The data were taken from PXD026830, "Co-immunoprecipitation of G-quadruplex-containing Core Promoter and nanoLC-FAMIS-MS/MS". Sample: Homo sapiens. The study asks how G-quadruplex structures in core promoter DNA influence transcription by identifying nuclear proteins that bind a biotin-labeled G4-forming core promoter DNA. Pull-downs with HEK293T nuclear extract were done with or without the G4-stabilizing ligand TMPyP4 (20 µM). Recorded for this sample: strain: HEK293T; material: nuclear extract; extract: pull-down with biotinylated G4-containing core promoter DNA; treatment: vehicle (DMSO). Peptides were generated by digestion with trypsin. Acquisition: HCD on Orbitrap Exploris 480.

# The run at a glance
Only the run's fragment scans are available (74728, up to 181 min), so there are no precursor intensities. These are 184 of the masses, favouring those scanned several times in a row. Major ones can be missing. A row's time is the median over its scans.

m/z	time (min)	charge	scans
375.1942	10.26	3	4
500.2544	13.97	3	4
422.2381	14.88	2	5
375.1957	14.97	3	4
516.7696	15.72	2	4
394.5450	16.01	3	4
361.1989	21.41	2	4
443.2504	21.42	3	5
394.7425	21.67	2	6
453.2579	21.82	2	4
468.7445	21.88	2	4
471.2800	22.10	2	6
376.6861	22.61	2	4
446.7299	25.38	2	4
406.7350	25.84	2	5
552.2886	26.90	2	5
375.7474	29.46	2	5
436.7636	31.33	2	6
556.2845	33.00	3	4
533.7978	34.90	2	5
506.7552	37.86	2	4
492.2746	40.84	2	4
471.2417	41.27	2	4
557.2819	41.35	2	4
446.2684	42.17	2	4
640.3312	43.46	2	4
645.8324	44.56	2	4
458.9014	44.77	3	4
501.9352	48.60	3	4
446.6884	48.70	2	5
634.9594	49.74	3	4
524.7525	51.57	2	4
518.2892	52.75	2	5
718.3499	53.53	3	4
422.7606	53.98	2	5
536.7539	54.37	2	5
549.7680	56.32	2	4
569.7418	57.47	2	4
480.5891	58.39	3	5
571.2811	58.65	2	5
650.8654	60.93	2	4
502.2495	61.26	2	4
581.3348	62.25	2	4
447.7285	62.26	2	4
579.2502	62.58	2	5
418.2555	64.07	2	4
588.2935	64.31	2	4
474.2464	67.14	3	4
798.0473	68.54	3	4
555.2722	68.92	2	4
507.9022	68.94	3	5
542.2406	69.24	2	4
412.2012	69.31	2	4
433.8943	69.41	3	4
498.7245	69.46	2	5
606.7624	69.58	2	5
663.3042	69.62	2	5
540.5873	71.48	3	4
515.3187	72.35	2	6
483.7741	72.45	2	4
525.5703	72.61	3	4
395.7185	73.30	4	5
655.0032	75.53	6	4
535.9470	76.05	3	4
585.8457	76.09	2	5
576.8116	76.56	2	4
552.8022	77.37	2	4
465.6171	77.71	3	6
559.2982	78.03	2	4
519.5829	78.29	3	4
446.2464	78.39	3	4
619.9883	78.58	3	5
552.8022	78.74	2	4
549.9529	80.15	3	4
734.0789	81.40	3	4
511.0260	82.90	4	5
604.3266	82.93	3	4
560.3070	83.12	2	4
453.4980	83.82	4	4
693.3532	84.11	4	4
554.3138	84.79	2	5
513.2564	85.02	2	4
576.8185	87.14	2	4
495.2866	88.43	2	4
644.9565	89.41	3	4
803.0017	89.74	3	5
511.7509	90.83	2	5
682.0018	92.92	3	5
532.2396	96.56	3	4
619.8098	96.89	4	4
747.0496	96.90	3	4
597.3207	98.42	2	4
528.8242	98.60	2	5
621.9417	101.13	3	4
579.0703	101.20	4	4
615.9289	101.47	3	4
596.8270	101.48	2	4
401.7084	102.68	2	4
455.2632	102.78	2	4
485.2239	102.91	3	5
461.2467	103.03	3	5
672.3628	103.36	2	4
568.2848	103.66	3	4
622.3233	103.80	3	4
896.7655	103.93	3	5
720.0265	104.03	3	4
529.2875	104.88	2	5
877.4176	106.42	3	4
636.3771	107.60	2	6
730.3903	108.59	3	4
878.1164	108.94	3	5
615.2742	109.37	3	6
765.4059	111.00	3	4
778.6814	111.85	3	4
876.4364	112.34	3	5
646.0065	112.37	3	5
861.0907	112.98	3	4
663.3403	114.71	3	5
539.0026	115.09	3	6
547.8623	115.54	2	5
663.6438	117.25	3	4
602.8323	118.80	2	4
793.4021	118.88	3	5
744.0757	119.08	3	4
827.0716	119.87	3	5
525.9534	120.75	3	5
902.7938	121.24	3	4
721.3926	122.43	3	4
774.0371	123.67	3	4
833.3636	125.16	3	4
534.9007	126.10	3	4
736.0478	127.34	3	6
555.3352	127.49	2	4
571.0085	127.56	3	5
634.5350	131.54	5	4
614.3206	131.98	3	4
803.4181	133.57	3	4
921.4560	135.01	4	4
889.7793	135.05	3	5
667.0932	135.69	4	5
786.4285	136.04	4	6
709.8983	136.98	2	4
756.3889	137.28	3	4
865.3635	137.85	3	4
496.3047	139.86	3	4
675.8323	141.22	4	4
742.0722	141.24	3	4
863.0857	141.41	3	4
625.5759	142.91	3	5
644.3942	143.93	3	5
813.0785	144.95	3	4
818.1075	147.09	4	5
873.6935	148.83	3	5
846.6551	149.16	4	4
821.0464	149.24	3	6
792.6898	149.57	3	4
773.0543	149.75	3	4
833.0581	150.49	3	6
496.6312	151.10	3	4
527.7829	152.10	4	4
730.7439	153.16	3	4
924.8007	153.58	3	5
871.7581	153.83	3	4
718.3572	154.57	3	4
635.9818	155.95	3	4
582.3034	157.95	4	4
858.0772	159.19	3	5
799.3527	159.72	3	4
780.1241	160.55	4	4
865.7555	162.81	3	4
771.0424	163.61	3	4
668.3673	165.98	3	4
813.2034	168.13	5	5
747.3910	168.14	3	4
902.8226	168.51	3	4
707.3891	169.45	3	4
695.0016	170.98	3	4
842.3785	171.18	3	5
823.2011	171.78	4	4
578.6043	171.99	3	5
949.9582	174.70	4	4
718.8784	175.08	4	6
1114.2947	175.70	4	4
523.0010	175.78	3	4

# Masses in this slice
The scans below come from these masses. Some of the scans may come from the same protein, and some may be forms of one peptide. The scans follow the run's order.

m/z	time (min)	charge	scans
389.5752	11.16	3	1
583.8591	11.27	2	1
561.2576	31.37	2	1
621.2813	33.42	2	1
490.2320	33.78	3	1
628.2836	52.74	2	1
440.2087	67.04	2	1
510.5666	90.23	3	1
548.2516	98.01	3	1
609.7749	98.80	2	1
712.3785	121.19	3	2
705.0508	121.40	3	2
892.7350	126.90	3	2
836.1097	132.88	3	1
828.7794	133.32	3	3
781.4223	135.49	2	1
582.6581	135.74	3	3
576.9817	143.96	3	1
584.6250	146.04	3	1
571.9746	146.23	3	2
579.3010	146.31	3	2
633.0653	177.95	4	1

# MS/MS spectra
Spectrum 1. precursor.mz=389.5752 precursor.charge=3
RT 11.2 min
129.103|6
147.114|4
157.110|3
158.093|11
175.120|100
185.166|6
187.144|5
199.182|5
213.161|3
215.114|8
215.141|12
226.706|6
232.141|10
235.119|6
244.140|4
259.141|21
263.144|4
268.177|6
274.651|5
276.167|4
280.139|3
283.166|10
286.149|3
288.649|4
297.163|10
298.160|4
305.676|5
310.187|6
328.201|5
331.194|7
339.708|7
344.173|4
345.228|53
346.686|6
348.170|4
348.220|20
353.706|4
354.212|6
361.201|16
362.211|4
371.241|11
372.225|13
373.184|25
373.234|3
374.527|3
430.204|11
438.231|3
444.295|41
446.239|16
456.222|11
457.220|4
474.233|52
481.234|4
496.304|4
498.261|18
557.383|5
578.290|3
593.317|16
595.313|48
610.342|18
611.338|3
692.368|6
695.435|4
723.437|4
Sequence: KRPNNLVIGR [99%]
From: Ribosome production factor 2 homolog (RPF2, Q9H7B2)
Fragment annotation:
* 157.11 = y1-H2O
* 158.09 = y1-NH3
* 175.12 = y1
* 185.17 = LV-CO internal
* 213.16 = LV internal
* 215.11 = y2-NH3
* 232.14 = y2
* 268.18 = b2-NH3
* 297.16 = b5-NH3^2
* 305.68 = b5^2
* 328.20 = y3-NH3
* 345.23 = y3
* 353.71 = b6-NH3^2
* 362.21 = b6^2
* 444.30 = y4
* 496.30 = b4
* 557.38 = y5
* 593.32 = b5-NH3
* 610.34 = b5
* 695.44 = a6
* 723.44 = b6
Probable second peptide in the scan: RSETPPHWR/3 at m/z 389.20, with b2 244.14, y2 361.20, b3 373.18, b4 474.23, y3 498.26, y4 595.31, y5 692.37

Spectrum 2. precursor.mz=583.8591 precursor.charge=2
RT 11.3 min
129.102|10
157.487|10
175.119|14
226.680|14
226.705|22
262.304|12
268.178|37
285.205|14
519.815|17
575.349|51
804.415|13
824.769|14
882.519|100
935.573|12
Sequence: KRPNNLVIGR [90%]
From: Ribosome production factor 2 homolog (RPF2, Q9H7B2)
Fragment annotation:
* 175.12 = y1
* 268.18 = b2-NH3
* 285.21 = b2
* 519.82 = y9^2
* 575.35 = precursor-NH3^2
* 882.52 = y8
* 935.57 = b8

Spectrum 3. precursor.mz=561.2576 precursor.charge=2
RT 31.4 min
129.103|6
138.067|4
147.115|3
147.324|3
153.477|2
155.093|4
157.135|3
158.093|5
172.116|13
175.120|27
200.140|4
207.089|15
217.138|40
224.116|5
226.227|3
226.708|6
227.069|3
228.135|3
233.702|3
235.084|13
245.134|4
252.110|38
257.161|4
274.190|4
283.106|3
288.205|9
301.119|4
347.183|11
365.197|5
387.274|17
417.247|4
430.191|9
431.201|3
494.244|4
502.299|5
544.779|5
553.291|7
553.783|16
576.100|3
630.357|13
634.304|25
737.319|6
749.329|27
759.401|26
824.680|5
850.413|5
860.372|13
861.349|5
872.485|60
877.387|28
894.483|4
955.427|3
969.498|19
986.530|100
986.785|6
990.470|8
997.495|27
Sequence: MLQDGC[Carbamidomethyl]ELR [99%]
From: 3'-5' exoribonuclease 1 (ERI1, Q8IV48)
Fragment annotation:
* 158.09 = y1-NH3
* 175.12 = y1
* 217.14 = a2
* 245.13 = b2
* 288.21 = y2
* 417.25 = y3
* 430.19 = y7-H2O^2
* 634.30 = y5
* 749.33 = y6
* 877.39 = y7
* 990.47 = y8

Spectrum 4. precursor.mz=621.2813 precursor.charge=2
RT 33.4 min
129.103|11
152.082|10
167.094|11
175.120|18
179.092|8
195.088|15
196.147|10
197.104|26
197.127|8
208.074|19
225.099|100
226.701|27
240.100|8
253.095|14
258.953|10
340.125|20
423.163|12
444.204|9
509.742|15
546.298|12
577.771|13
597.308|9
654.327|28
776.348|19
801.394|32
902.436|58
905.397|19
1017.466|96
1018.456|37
Sequence: SHDTFGTTYGR [99%]
From: Ribosome production factor 2 homolog (RPF2, Q9H7B2)
Fragment annotation:
* 175.12 = y1
* 197.10 = a2
* 225.10 = b2
* 253.10 = HD internal
* 340.13 = b3
* 423.16 = b4-H2O
* 577.77 = y10^2
* 597.31 = y5
* 654.33 = y6
* 801.39 = y7
* 902.44 = y8
* 1017.47 = y9

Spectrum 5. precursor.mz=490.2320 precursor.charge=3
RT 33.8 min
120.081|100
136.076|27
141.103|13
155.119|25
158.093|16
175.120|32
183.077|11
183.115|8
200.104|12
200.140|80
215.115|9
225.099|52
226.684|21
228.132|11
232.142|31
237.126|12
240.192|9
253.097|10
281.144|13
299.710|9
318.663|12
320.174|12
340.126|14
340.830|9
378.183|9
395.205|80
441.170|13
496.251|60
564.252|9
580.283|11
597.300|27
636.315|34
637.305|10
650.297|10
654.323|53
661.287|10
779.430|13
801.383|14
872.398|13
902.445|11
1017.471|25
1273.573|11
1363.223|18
Against scan 4, this peptide measures about 227.13 Da heavier. Shared peaks include scan 4's y1, y5, y6, y7, y8 and y9.
Sequence: NISHDTFGTTYGR [99%]
From: Ribosome production factor 2 homolog (RPF2, Q9H7B2)
Fragment annotation:
* 120.08 = immonium F
* 136.08 = immonium Y
* 158.09 = y1-NH3
* 175.12 = y1
* 200.14 = a2
* 215.12 = y2-NH3
* 225.10 = SH internal
* 228.13 = b2
* 232.14 = y2
* 318.66 = y6-H2O^2
* 340.13 = SHD internal
* 378.18 = y3-NH3
* 395.21 = y3
* 496.25 = y4
* 580.28 = y5-NH3
* 597.30 = y5
* 636.32 = y6-H2O
* 637.31 = y6-NH3
* 650.30 = b6-H2O
* 654.32 = y6
* 801.38 = y7
* 872.40 = b8
* 902.45 = y8
* 1017.47 = y9

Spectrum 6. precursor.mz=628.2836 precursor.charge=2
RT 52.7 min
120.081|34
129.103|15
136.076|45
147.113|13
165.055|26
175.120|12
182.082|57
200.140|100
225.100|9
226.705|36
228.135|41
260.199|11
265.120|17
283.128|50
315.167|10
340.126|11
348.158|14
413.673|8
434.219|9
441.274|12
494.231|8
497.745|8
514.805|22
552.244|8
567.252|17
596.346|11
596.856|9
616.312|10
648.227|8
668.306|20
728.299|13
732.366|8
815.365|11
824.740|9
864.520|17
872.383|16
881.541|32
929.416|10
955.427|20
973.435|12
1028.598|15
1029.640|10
Compared with scan 5, the neutral mass is about 213.12 Da lighter. Shared peaks include that scan's b2 and b8. Shifted by that mass: that scan's y3 to 182.08 (y1 here), y4 to 283.13 (y2 here).
Sequence: NISHDTFGTTY [99%]
From: Ribosome production factor 2 homolog (RPF2, Q9H7B2)
Fragment annotation:
* 120.08 = immonium F
* 136.08 = immonium Y
* 182.08 = y1
* 200.14 = a2
* 225.10 = SH internal
* 228.14 = b2
* 265.12 = y2-H2O
* 283.13 = y2
* 315.17 = b3
* 340.13 = SHD internal
* 434.22 = b4-H2O
* 567.25 = b5
* 668.31 = b6
* 815.37 = b7
* 872.38 = b8
* 955.43 = b9-H2O
* 973.44 = b9

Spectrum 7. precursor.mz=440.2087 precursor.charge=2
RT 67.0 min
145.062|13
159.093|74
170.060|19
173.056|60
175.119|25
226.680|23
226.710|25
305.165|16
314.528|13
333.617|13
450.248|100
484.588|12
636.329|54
Sequence: DGAWGAFR [85%]; else none of these [15%]
From: Fatty acid synthase (FASN, P49327)
Fragment annotation:
* 145.06 = a2
* 159.09 = immonium W
* 173.06 = b2
* 175.12 = y1
* 305.17 = y2-NH3
* 450.25 = y4
* 636.33 = y5

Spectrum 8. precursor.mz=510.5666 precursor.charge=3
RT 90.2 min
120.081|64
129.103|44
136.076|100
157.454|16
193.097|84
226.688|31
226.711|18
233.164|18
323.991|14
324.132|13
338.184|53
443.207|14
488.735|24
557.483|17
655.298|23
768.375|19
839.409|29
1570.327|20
Sequence: GYFDAHALAMDYR [90%]
From: Hairy/enhancer-of-split related with YRPW motif protein 1 (HEY1, Q9Y5J3)
Fragment annotation:
* 120.08 = immonium F
* 136.08 = immonium Y
* 193.10 = a2
* 324.13 = DAH internal
* 338.18 = y2
* 488.74 = y8^2
* 655.30 = y5
* 768.38 = y6
* 839.41 = y7

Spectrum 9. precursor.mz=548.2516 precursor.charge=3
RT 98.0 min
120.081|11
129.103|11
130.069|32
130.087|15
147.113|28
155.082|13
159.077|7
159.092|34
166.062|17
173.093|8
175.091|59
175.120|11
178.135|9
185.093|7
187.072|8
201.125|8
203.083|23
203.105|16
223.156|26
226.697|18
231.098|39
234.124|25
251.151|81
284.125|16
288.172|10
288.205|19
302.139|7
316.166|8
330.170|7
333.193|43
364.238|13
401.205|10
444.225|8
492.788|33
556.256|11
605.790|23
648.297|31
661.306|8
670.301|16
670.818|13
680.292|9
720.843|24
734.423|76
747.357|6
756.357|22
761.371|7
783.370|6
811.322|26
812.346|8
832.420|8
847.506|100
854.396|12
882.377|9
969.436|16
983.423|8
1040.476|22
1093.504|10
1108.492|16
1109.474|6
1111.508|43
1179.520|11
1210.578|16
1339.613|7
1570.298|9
Sequence: MATEVAADALGEEWK and a sodium ion in place of a proton (+21.982 Da), position not fixed by the fragments [90%]
From: Small ribosomal subunit protein eS6 (RPS6, P62753)
Fragment annotation:
* 129.10 = y1-H2O
* 130.09 = y1-NH3
* 147.11 = y1
* 155.08 = AT-H2O internal
* 159.08 = GE-CO internal
* 159.09 = immonium W
* 173.09 = AT internal
* 175.09 = a2
* 187.07 = GE internal
* 203.08 = b2
* 203.11 = TE-CO internal
* 231.10 = TE internal
* 316.17 = y2-NH3
* 333.19 = y2
* 401.21 = ATEV internal
* 444.23 = y3-H2O
* 556.26 = y10^2
* 605.79 = y11^2
* 648.30 = y5
* 661.31 = y12-H2O^2
* 670.30 = y12^2
* 720.84 = y13^2
* 747.36 = y14-H2O^2
* 756.36 = y14^2
* 761.37 = y6
* 811.32 = b8
* 832.42 = y7
* 882.38 = b9
* 969.44 = y8
* 1040.48 = y9
* 1093.50 = y10-H2O
* 1111.51 = y10
* 1210.58 = y11
* 1339.61 = y12

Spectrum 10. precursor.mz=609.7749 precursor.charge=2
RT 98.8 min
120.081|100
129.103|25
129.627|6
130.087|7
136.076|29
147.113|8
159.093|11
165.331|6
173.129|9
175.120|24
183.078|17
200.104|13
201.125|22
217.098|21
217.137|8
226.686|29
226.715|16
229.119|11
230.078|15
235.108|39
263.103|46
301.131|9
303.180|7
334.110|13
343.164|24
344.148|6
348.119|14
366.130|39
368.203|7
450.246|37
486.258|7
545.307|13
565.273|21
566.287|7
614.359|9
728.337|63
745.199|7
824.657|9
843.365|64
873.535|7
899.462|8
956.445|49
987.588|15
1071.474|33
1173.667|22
Sequence: FDLDYDFQR [99%]
From: Heterogeneous nuclear ribonucleoproteins C1/C2 (HNRNPC, P07910)
Fragment annotation:
* 120.08 = immonium F
* 136.08 = immonium Y
* 175.12 = y1
* 201.13 = DL-CO internal
* 229.12 = DL internal
* 235.11 = a2
* 263.10 = b2
* 303.18 = y2
* 344.15 = DLD internal
* 450.25 = y3
* 565.27 = y4
* 728.34 = y5
* 843.37 = y6
* 956.45 = y7
* 1071.47 = y8

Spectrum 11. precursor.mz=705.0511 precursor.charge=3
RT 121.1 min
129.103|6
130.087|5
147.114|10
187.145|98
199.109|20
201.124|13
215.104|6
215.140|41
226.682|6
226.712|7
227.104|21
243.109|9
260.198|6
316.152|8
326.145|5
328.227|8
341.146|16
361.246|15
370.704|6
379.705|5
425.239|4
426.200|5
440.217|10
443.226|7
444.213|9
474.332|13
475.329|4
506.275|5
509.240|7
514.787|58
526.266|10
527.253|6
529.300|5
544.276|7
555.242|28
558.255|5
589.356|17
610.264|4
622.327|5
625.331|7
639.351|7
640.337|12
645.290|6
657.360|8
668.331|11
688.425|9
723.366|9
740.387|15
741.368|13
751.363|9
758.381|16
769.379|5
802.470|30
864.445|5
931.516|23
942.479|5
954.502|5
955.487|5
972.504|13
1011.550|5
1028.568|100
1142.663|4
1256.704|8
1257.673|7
Sequence: TILSNQTVDIPENVDITLK [99%]
From: Large ribosomal subunit protein uL6 (RPL9, P32969)
Fragment annotation:
* 129.10 = y1-H2O
* 130.09 = y1-NH3
* 147.11 = y1
* 187.15 = a2
* 199.11 = PE-CO internal
* 201.12 = LS internal
* 215.10 = VD internal
* 215.14 = b2
* 227.10 = PE internal
* 243.11 = NQ internal
* 260.20 = y2
* 316.15 = TVD internal
* 328.23 = b3
* 341.15 = PEN internal
* 361.25 = y3
* 425.24 = VDIP internal
* 440.22 = PENV internal
* 443.23 = LSNQ internal
* 444.21 = QTVD internal
* 474.33 = y4
* 506.28 = y9-NH3^2
* 514.79 = y9^2
* 529.30 = b5
* 555.24 = PENVD internal
* 589.36 = y5
* 639.35 = b6-H2O
* 640.34 = b6-NH3
* 657.36 = b6
* 668.33 = PENVDI internal
* 688.43 = y6
* 802.47 = y7
* 931.52 = y8
* 954.50 = b9-H2O
* 955.49 = b9-NH3
* 972.50 = b9
* 1011.55 = y9-NH3
* 1028.57 = y9

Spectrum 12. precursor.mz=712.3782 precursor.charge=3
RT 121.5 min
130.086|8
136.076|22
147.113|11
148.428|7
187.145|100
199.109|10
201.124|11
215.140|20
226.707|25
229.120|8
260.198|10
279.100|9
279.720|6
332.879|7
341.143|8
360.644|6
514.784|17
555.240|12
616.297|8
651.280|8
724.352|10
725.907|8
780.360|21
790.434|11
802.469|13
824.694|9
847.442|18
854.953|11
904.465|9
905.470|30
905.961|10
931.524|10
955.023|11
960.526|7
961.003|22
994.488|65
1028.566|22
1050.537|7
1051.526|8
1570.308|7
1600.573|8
Sequence: TILSNQTVDIPENVDITLK plus a sodium ion in place of a proton (+21.982 Da), site not determined [40%]; else none of these [60%]
From: Large ribosomal subunit protein uL6 (RPL9, P32969), if the peptide is right
Fragment annotation:
* 130.09 = y1-NH3
* 147.11 = y1
* 187.15 = a2
* 201.12 = LS internal
* 215.14 = b2
* 229.12 = DI internal
* 260.20 = y2
* 514.78 = y9^2
* 555.24 = PENVD internal
* 802.47 = y7
* 904.47 = y16^2
* 931.52 = y8
* 961.00 = y17^2
* 994.49 = b9
* 1028.57 = y9

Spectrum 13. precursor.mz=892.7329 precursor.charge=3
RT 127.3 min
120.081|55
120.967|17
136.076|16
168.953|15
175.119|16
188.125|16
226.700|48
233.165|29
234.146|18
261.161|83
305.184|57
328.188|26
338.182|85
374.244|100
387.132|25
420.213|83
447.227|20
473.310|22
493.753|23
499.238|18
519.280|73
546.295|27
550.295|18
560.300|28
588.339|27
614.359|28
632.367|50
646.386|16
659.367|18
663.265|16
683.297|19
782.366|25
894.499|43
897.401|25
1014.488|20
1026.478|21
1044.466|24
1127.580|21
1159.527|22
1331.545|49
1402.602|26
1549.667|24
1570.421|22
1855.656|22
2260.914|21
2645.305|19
Sequence: C[Carbamidomethyl]PEGTKPMLIFAGDDFDVTEDYR [99%]
From: Ribosome production factor 2 homolog (RPF2, Q9H7B2)
Fragment annotation:
* 120.08 = immonium F
* 136.08 = immonium Y
* 175.12 = y1
* 338.18 = y2
* 374.24 = LIF internal
* 387.13 = b3
* 499.24 = b9-NH3^2
* 683.30 = y5
* 782.37 = y6
* 897.40 = y7
* 1014.49 = b9
* 1044.47 = y8
* 1127.58 = b10
* 1331.55 = y11
* 1402.60 = y12
* 1549.67 = y13

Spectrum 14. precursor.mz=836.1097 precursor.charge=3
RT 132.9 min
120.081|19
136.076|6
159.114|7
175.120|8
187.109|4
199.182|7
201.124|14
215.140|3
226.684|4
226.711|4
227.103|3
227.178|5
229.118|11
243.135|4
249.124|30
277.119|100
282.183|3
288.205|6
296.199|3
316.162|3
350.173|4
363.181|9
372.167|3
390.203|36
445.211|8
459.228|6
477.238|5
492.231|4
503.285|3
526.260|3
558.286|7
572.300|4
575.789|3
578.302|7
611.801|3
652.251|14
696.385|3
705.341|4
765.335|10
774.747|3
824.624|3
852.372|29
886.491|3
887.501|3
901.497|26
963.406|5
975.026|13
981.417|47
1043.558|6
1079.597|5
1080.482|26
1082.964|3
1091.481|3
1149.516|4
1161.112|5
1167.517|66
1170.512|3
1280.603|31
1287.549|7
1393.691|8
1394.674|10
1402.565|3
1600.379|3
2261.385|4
Sequence: no peptide assigned

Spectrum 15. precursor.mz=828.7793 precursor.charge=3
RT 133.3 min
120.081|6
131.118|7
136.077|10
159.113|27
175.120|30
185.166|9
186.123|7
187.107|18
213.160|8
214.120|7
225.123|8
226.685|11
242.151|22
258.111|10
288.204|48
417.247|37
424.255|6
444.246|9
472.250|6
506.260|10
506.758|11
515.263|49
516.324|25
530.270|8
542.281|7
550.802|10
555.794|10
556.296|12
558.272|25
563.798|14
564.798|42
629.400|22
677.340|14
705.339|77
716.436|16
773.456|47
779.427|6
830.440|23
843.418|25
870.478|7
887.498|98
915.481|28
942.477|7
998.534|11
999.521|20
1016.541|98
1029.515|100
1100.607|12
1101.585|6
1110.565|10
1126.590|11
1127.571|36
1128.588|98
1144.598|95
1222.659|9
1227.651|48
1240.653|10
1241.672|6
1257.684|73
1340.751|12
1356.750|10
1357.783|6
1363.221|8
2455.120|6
Sequence: SVYAHFPINVVIQENGSLVEIR [99%]
From: Large ribosomal subunit protein uL6 (RPL9, P32969)
Fragment annotation:
* 120.08 = immonium F
* 136.08 = immonium Y
* 159.11 = a2
* 175.12 = y1
* 185.17 = VI-CO internal
* 186.12 = NV-CO internal
* 187.11 = b2
* 213.16 = VI internal
* 214.12 = NV internal
* 242.15 = IQ internal
* 258.11 = QE internal
* 288.20 = y2
* 417.25 = y3
* 424.26 = PINV internal
* 506.26 = b9-H2O^2
* 506.76 = b9-H2O^2 13C
* 515.26 = b9^2
* 530.27 = a5
* 555.79 = b10-H2O^2
* 556.30 = b10-H2O^2 13C
* 558.27 = b5
* 563.80 = y10-H2O^2
* 564.80 = b10^2
* 629.40 = y5
* 677.34 = a6
* 705.34 = b6
* 716.44 = y6
* 773.46 = y7
* 870.48 = y8-NH3
* 887.50 = y8
* 915.48 = b8
* 998.53 = y9-H2O
* 999.52 = y9-NH3
* 1016.54 = y9
* 1029.52 = b9
* 1110.57 = b10-H2O
* 1126.59 = y10-H2O
* 1127.57 = y10-NH3
* 1128.59 = b10
* 1144.60 = y10
* 1227.65 = b11
* 1240.65 = y11-NH3
* 1257.68 = y11
* 1340.75 = b12
* 1356.75 = y12

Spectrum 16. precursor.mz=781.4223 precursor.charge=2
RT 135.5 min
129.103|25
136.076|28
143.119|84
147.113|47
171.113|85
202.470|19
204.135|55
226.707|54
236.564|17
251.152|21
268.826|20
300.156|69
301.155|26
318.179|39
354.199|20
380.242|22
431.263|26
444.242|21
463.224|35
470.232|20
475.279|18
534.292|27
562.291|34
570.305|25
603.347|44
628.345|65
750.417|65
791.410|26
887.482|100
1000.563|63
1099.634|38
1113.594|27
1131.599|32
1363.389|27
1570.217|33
Sequence: GLEYVLHFTALNGK [99%]
From: Ribosome production factor 2 homolog (RPF2, Q9H7B2)
Fragment annotation:
* 129.10 = y1-H2O
* 136.08 = immonium Y
* 143.12 = a2
* 147.11 = y1
* 171.11 = b2
* 204.14 = y2
* 251.15 = LH internal
* 300.16 = b3
* 301.16 = y3-NH3
* 318.18 = y3
* 431.26 = y4
* 444.24 = y8^2
* 463.22 = b4
* 534.29 = a5
* 562.29 = b5
* 603.35 = y6
* 750.42 = y7
* 887.48 = y8
* 1000.56 = y9
* 1099.63 = y10
* 1131.60 = b10

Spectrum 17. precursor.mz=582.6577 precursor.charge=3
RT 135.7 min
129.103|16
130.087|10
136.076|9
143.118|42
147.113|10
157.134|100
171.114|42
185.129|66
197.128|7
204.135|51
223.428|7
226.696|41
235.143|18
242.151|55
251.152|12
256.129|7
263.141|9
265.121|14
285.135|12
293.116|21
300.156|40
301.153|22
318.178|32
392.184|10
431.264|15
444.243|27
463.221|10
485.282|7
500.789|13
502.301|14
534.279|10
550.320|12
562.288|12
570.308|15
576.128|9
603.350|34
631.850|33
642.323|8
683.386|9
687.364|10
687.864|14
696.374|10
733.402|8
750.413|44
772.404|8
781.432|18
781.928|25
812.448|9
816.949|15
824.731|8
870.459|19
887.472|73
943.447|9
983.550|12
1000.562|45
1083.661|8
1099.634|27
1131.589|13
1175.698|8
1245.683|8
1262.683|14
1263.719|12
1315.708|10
Compared with scan 16, the neutral mass is about 184.12 Da heavier. Recurring here: that scan's y3, y4, y6, y7, y8, y8^2, y9 and y10. Shifted by that mass: scan 16's b10 to 1315.71 (b12 here).
Sequence: LAGLEYVLHFTALNGK [99%]
From: Ribosome production factor 2 homolog (RPF2, Q9H7B2)
Fragment annotation:
* 129.10 = y1-H2O
* 130.09 = y1-NH3
* 136.08 = immonium Y
* 143.12 = GL-CO internal
* 147.11 = y1
* 157.13 = a2
* 171.11 = GL internal
* 185.13 = b2
* 204.14 = y2
* 235.14 = YV-CO internal
* 242.15 = b3
* 251.15 = LH internal
* 263.14 = YV internal
* 265.12 = EY-CO internal
* 285.14 = HF internal
* 293.12 = EY internal
* 300.16 = GLE internal
* 301.15 = y3-NH3
* 318.18 = y3
* 392.18 = EYV internal
* 431.26 = y4
* 444.24 = y8^2
* 463.22 = GLEY internal
* 500.79 = y9^2
* 502.30 = y5
* 550.32 = y10^2
* 603.35 = y6
* 631.85 = y11^2
* 687.36 = y12-H2O^2
* 687.86 = y12-NH3^2
* 696.37 = y12^2
* 750.41 = y7
* 781.43 = y14^2
* 781.93 = y14^2 13C
* 816.95 = y15^2
* 870.46 = y8-NH3
* 887.47 = y8
* 1000.56 = y9
* 1099.63 = y10
* 1262.68 = y11
* 1315.71 = b12

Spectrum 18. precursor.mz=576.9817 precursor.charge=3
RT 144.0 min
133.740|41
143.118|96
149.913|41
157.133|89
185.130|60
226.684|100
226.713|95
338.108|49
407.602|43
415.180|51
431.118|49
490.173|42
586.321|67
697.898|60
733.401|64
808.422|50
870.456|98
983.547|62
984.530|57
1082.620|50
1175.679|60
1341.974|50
Sequence: LAGLEYVLHFTALN[Ammonia-loss]GK [35%]; else none of these [65%]
From: Ribosome production factor 2 homolog (RPF2, Q9H7B2), if the peptide is right
Fragment annotation:
* 157.13 = a2
* 185.13 = b2
* 586.32 = y6
* 733.40 = y7
* 808.42 = y15^2
* 870.46 = y8
* 983.55 = y9
* 1082.62 = y10

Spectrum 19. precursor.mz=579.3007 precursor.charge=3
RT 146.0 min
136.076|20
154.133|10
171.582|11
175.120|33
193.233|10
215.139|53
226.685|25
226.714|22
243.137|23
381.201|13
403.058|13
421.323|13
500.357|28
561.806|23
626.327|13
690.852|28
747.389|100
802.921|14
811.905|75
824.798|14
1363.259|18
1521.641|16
Sequence: IELEEMGPSLDLVLR, carrying a sodium ion in place of a proton (+21.982 Da) at an undetermined site [90%]
From: Ribosome production factor 2 homolog (RPF2, Q9H7B2)
Fragment annotation:
* 175.12 = y1
* 215.14 = a2
* 243.14 = b2
* 500.36 = y4
* 561.81 = y10^2
* 626.33 = y11^2
* 690.85 = y12^2
* 747.39 = y13^2
* 802.92 = y14-H2O^2
* 811.91 = y14^2

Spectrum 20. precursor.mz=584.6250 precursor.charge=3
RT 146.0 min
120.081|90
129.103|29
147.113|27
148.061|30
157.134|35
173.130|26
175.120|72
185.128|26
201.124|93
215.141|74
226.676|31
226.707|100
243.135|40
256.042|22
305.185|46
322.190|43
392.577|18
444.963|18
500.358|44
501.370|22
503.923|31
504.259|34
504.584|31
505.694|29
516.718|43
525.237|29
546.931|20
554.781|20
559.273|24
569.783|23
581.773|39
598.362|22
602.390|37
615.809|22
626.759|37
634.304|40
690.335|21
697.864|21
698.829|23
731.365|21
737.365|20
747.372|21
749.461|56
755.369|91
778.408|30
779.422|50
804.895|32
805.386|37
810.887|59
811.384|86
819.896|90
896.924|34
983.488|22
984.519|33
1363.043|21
Compared with scan 19, the neutral mass is about 15.97 Da heavier. Recurring here: scan 19's b2, y1 and y4. Moved by the same mass, divided by the ion's charge: scan 19's y10^2 to 569.78, y11^2 to 634.30, y12^2 to 698.83, y13^2 to 755.37, y14^2 to 819.90.
Sequence: IELEEMGPSLDLVLR with a calcium ion in place of two protons (+37.947 Da); the site is not settled [90%]
From: Ribosome production factor 2 homolog (RPF2, Q9H7B2)
Fragment annotation:
* 175.12 = y1
* 215.14 = a2
* 243.14 = b2
* 500.36 = y4
* 504.26 = y9^2
* 546.93 = y14^3
* 569.78 = y10^2
* 634.30 = y11^2
* 698.83 = y12^2
* 755.37 = y13^2
* 810.89 = y14-H2O^2
* 811.38 = y14-NH3^2
* 819.90 = y14^2

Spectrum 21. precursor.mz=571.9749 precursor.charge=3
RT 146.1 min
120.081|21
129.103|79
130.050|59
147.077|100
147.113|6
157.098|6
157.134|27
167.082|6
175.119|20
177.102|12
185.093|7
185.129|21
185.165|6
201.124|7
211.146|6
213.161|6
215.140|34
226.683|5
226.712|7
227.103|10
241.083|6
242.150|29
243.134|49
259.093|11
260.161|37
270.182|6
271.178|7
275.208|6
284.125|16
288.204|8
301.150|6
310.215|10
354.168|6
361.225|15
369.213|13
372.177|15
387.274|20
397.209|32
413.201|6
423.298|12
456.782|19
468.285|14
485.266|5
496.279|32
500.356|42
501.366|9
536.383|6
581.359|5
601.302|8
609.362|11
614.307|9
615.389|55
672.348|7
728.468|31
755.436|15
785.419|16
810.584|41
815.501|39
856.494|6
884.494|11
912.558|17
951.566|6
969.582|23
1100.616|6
Compared with scan 19, the neutral mass is about 21.98 Da lighter. Shared peaks include scan 19's b2, y1 and y4.
Sequence: IELEEMGPSLDLVLR [98%]
From: Ribosome production factor 2 homolog (RPF2, Q9H7B2)
Fragment annotation:
* 175.12 = y1
* 215.14 = a2
* 243.13 = b2
* 271.18 = y2-NH3
* 288.20 = y2
* 354.17 = ELE-H2O internal
* 372.18 = ELE internal
* 387.27 = y3
* 456.78 = y8^2
* 485.27 = b4
* 500.36 = y4
* 614.31 = b5
* 615.39 = y5
* 728.47 = y6
* 815.50 = y7
* 912.56 = y8
* 951.57 = y9-H2O
* 969.58 = y9
* 1100.62 = y10

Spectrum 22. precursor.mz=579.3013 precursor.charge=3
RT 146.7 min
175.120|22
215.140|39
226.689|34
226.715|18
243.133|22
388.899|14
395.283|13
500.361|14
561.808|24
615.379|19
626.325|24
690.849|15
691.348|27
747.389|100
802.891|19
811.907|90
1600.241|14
The same precursor as scan 19. Shared peaks include that scan's b2, y1, y4, y10^2, y11^2, y12^2, y13^2 and y14^2.
Sequence: IELEEMGPSLDLVLR and a sodium ion in place of a proton (+21.982 Da), position not fixed by the fragments [90%]
From: Ribosome production factor 2 homolog (RPF2, Q9H7B2)
Fragment annotation:
* 175.12 = y1
* 215.14 = a2
* 243.13 = b2
* 500.36 = y4
* 561.81 = y10^2
* 626.33 = y11^2
* 690.85 = y12^2
* 747.39 = y13^2
* 802.89 = y14-H2O^2
* 811.91 = y14^2

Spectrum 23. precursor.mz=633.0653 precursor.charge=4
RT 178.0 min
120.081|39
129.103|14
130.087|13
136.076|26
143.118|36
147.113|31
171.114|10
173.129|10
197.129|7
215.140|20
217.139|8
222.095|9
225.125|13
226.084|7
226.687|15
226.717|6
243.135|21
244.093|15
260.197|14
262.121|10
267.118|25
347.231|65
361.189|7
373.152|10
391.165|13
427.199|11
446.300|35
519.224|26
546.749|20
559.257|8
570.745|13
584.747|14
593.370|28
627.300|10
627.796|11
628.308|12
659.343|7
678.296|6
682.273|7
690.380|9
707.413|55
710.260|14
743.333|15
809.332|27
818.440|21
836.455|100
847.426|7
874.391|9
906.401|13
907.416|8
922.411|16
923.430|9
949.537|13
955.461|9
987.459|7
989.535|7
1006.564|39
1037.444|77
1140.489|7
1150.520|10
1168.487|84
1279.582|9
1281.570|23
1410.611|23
Sequence: MYDYHVLDMIELGIENFVSLK [99%]
From: Ribosome production factor 2 homolog (RPF2, Q9H7B2)
Fragment annotation:
* 120.08 = immonium F
* 129.10 = y1-H2O
* 130.09 = y1-NH3
* 136.08 = immonium Y
* 143.12 = LG-CO internal
* 147.11 = y1
* 171.11 = LG internal
* 215.14 = y4-NH3^2
* 225.13 = IE-H2O internal
* 226.08 = EN-H2O internal
* 243.14 = IE internal
* 244.09 = EN internal
* 260.20 = y2
* 262.12 = NF internal
* 267.12 = a2
* 347.23 = y3
* 361.19 = NFV internal
* 373.15 = ENF-H2O internal
* 391.17 = ENF internal
* 446.30 = y4
* 519.22 = b8^2
* 584.75 = b9^2
* 593.37 = y5
* 682.27 = a5
* 690.38 = y6-NH3
* 707.41 = y6
* 710.26 = b5
* 809.33 = b6
* 818.44 = y7-H2O
* 836.46 = y7
* 922.41 = b7
* 949.54 = y8
* 989.54 = y9-NH3
* 1006.56 = y9
* 1037.44 = b8
* 1140.49 = a9
* 1168.49 = b9
* 1281.57 = b10
* 1410.61 = b11

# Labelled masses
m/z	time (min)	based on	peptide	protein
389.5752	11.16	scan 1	KRPNNLVIGR	RPF2
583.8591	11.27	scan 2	KRPNNLVIGR	RPF2
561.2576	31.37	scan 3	MLQDGC[Carbamidomethyl]ELR	ERI1
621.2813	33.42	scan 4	SHDTFGTTYGR	RPF2
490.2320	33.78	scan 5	NISHDTFGTTYGR	RPF2
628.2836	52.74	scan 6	NISHDTFGTTY	RPF2
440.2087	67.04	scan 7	DGAWGAFR	FASN
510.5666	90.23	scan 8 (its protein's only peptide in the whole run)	GYFDAHALAMDYR	HEY1 (rests on one peptide)
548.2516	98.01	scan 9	MATEVAADALGEEWK + a sodium ion in place of a proton (+21.982 Da) (site open)	RPS6
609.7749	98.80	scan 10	FDLDYDFQR	HNRNPC
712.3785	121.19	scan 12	TILSNQTVDIPENVDITLK, carrying a sodium ion in place of a proton (+21.982 Da) at an undetermined site (only a guess)	RPL9, if the peptide is right
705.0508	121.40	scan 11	TILSNQTVDIPENVDITLK	RPL9
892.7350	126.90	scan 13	C[Carbamidomethyl]PEGTKPMLIFAGDDFDVTEDYR	RPF2
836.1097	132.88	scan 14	unassigned	-
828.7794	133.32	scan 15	SVYAHFPINVVIQENGSLVEIR	RPL9
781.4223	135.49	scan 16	GLEYVLHFTALNGK	RPF2
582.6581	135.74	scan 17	LAGLEYVLHFTALNGK	RPF2
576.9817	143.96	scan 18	LAGLEYVLHFTALN[Ammonia-loss]GK (only a guess)	RPF2, if the peptide is right
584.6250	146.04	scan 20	IELEEMGPSLDLVLR and a calcium ion in place of two protons (+37.947 Da), position not fixed by the fragments	RPF2
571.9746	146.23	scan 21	IELEEMGPSLDLVLR	RPF2
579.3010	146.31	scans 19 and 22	IELEEMGPSLDLVLR with a sodium ion in place of a proton (+21.982 Da); the site is not settled	RPF2
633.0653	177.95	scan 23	MYDYHVLDMIELGIENFVSLK	RPF2

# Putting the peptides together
- Scans 1, 2, 4, 5, 6, 13, 16, 17, 19, 20, 21, 22 and 23: 9 peptides of Ribosome production factor 2 homolog (RPF2, Q9H7B2). These scans cover residues 98-128, 135-157, 177-192, 212-226 and 253-265 of its 306 residues. Scan 18 may belong here too.
- Scans 11 and 15: 2 peptides of Large ribosomal subunit protein uL6 (RPL9, P32969). These scans cover residues 3-21 and 94-115 of its 192 residues. Scan 12 may belong here too.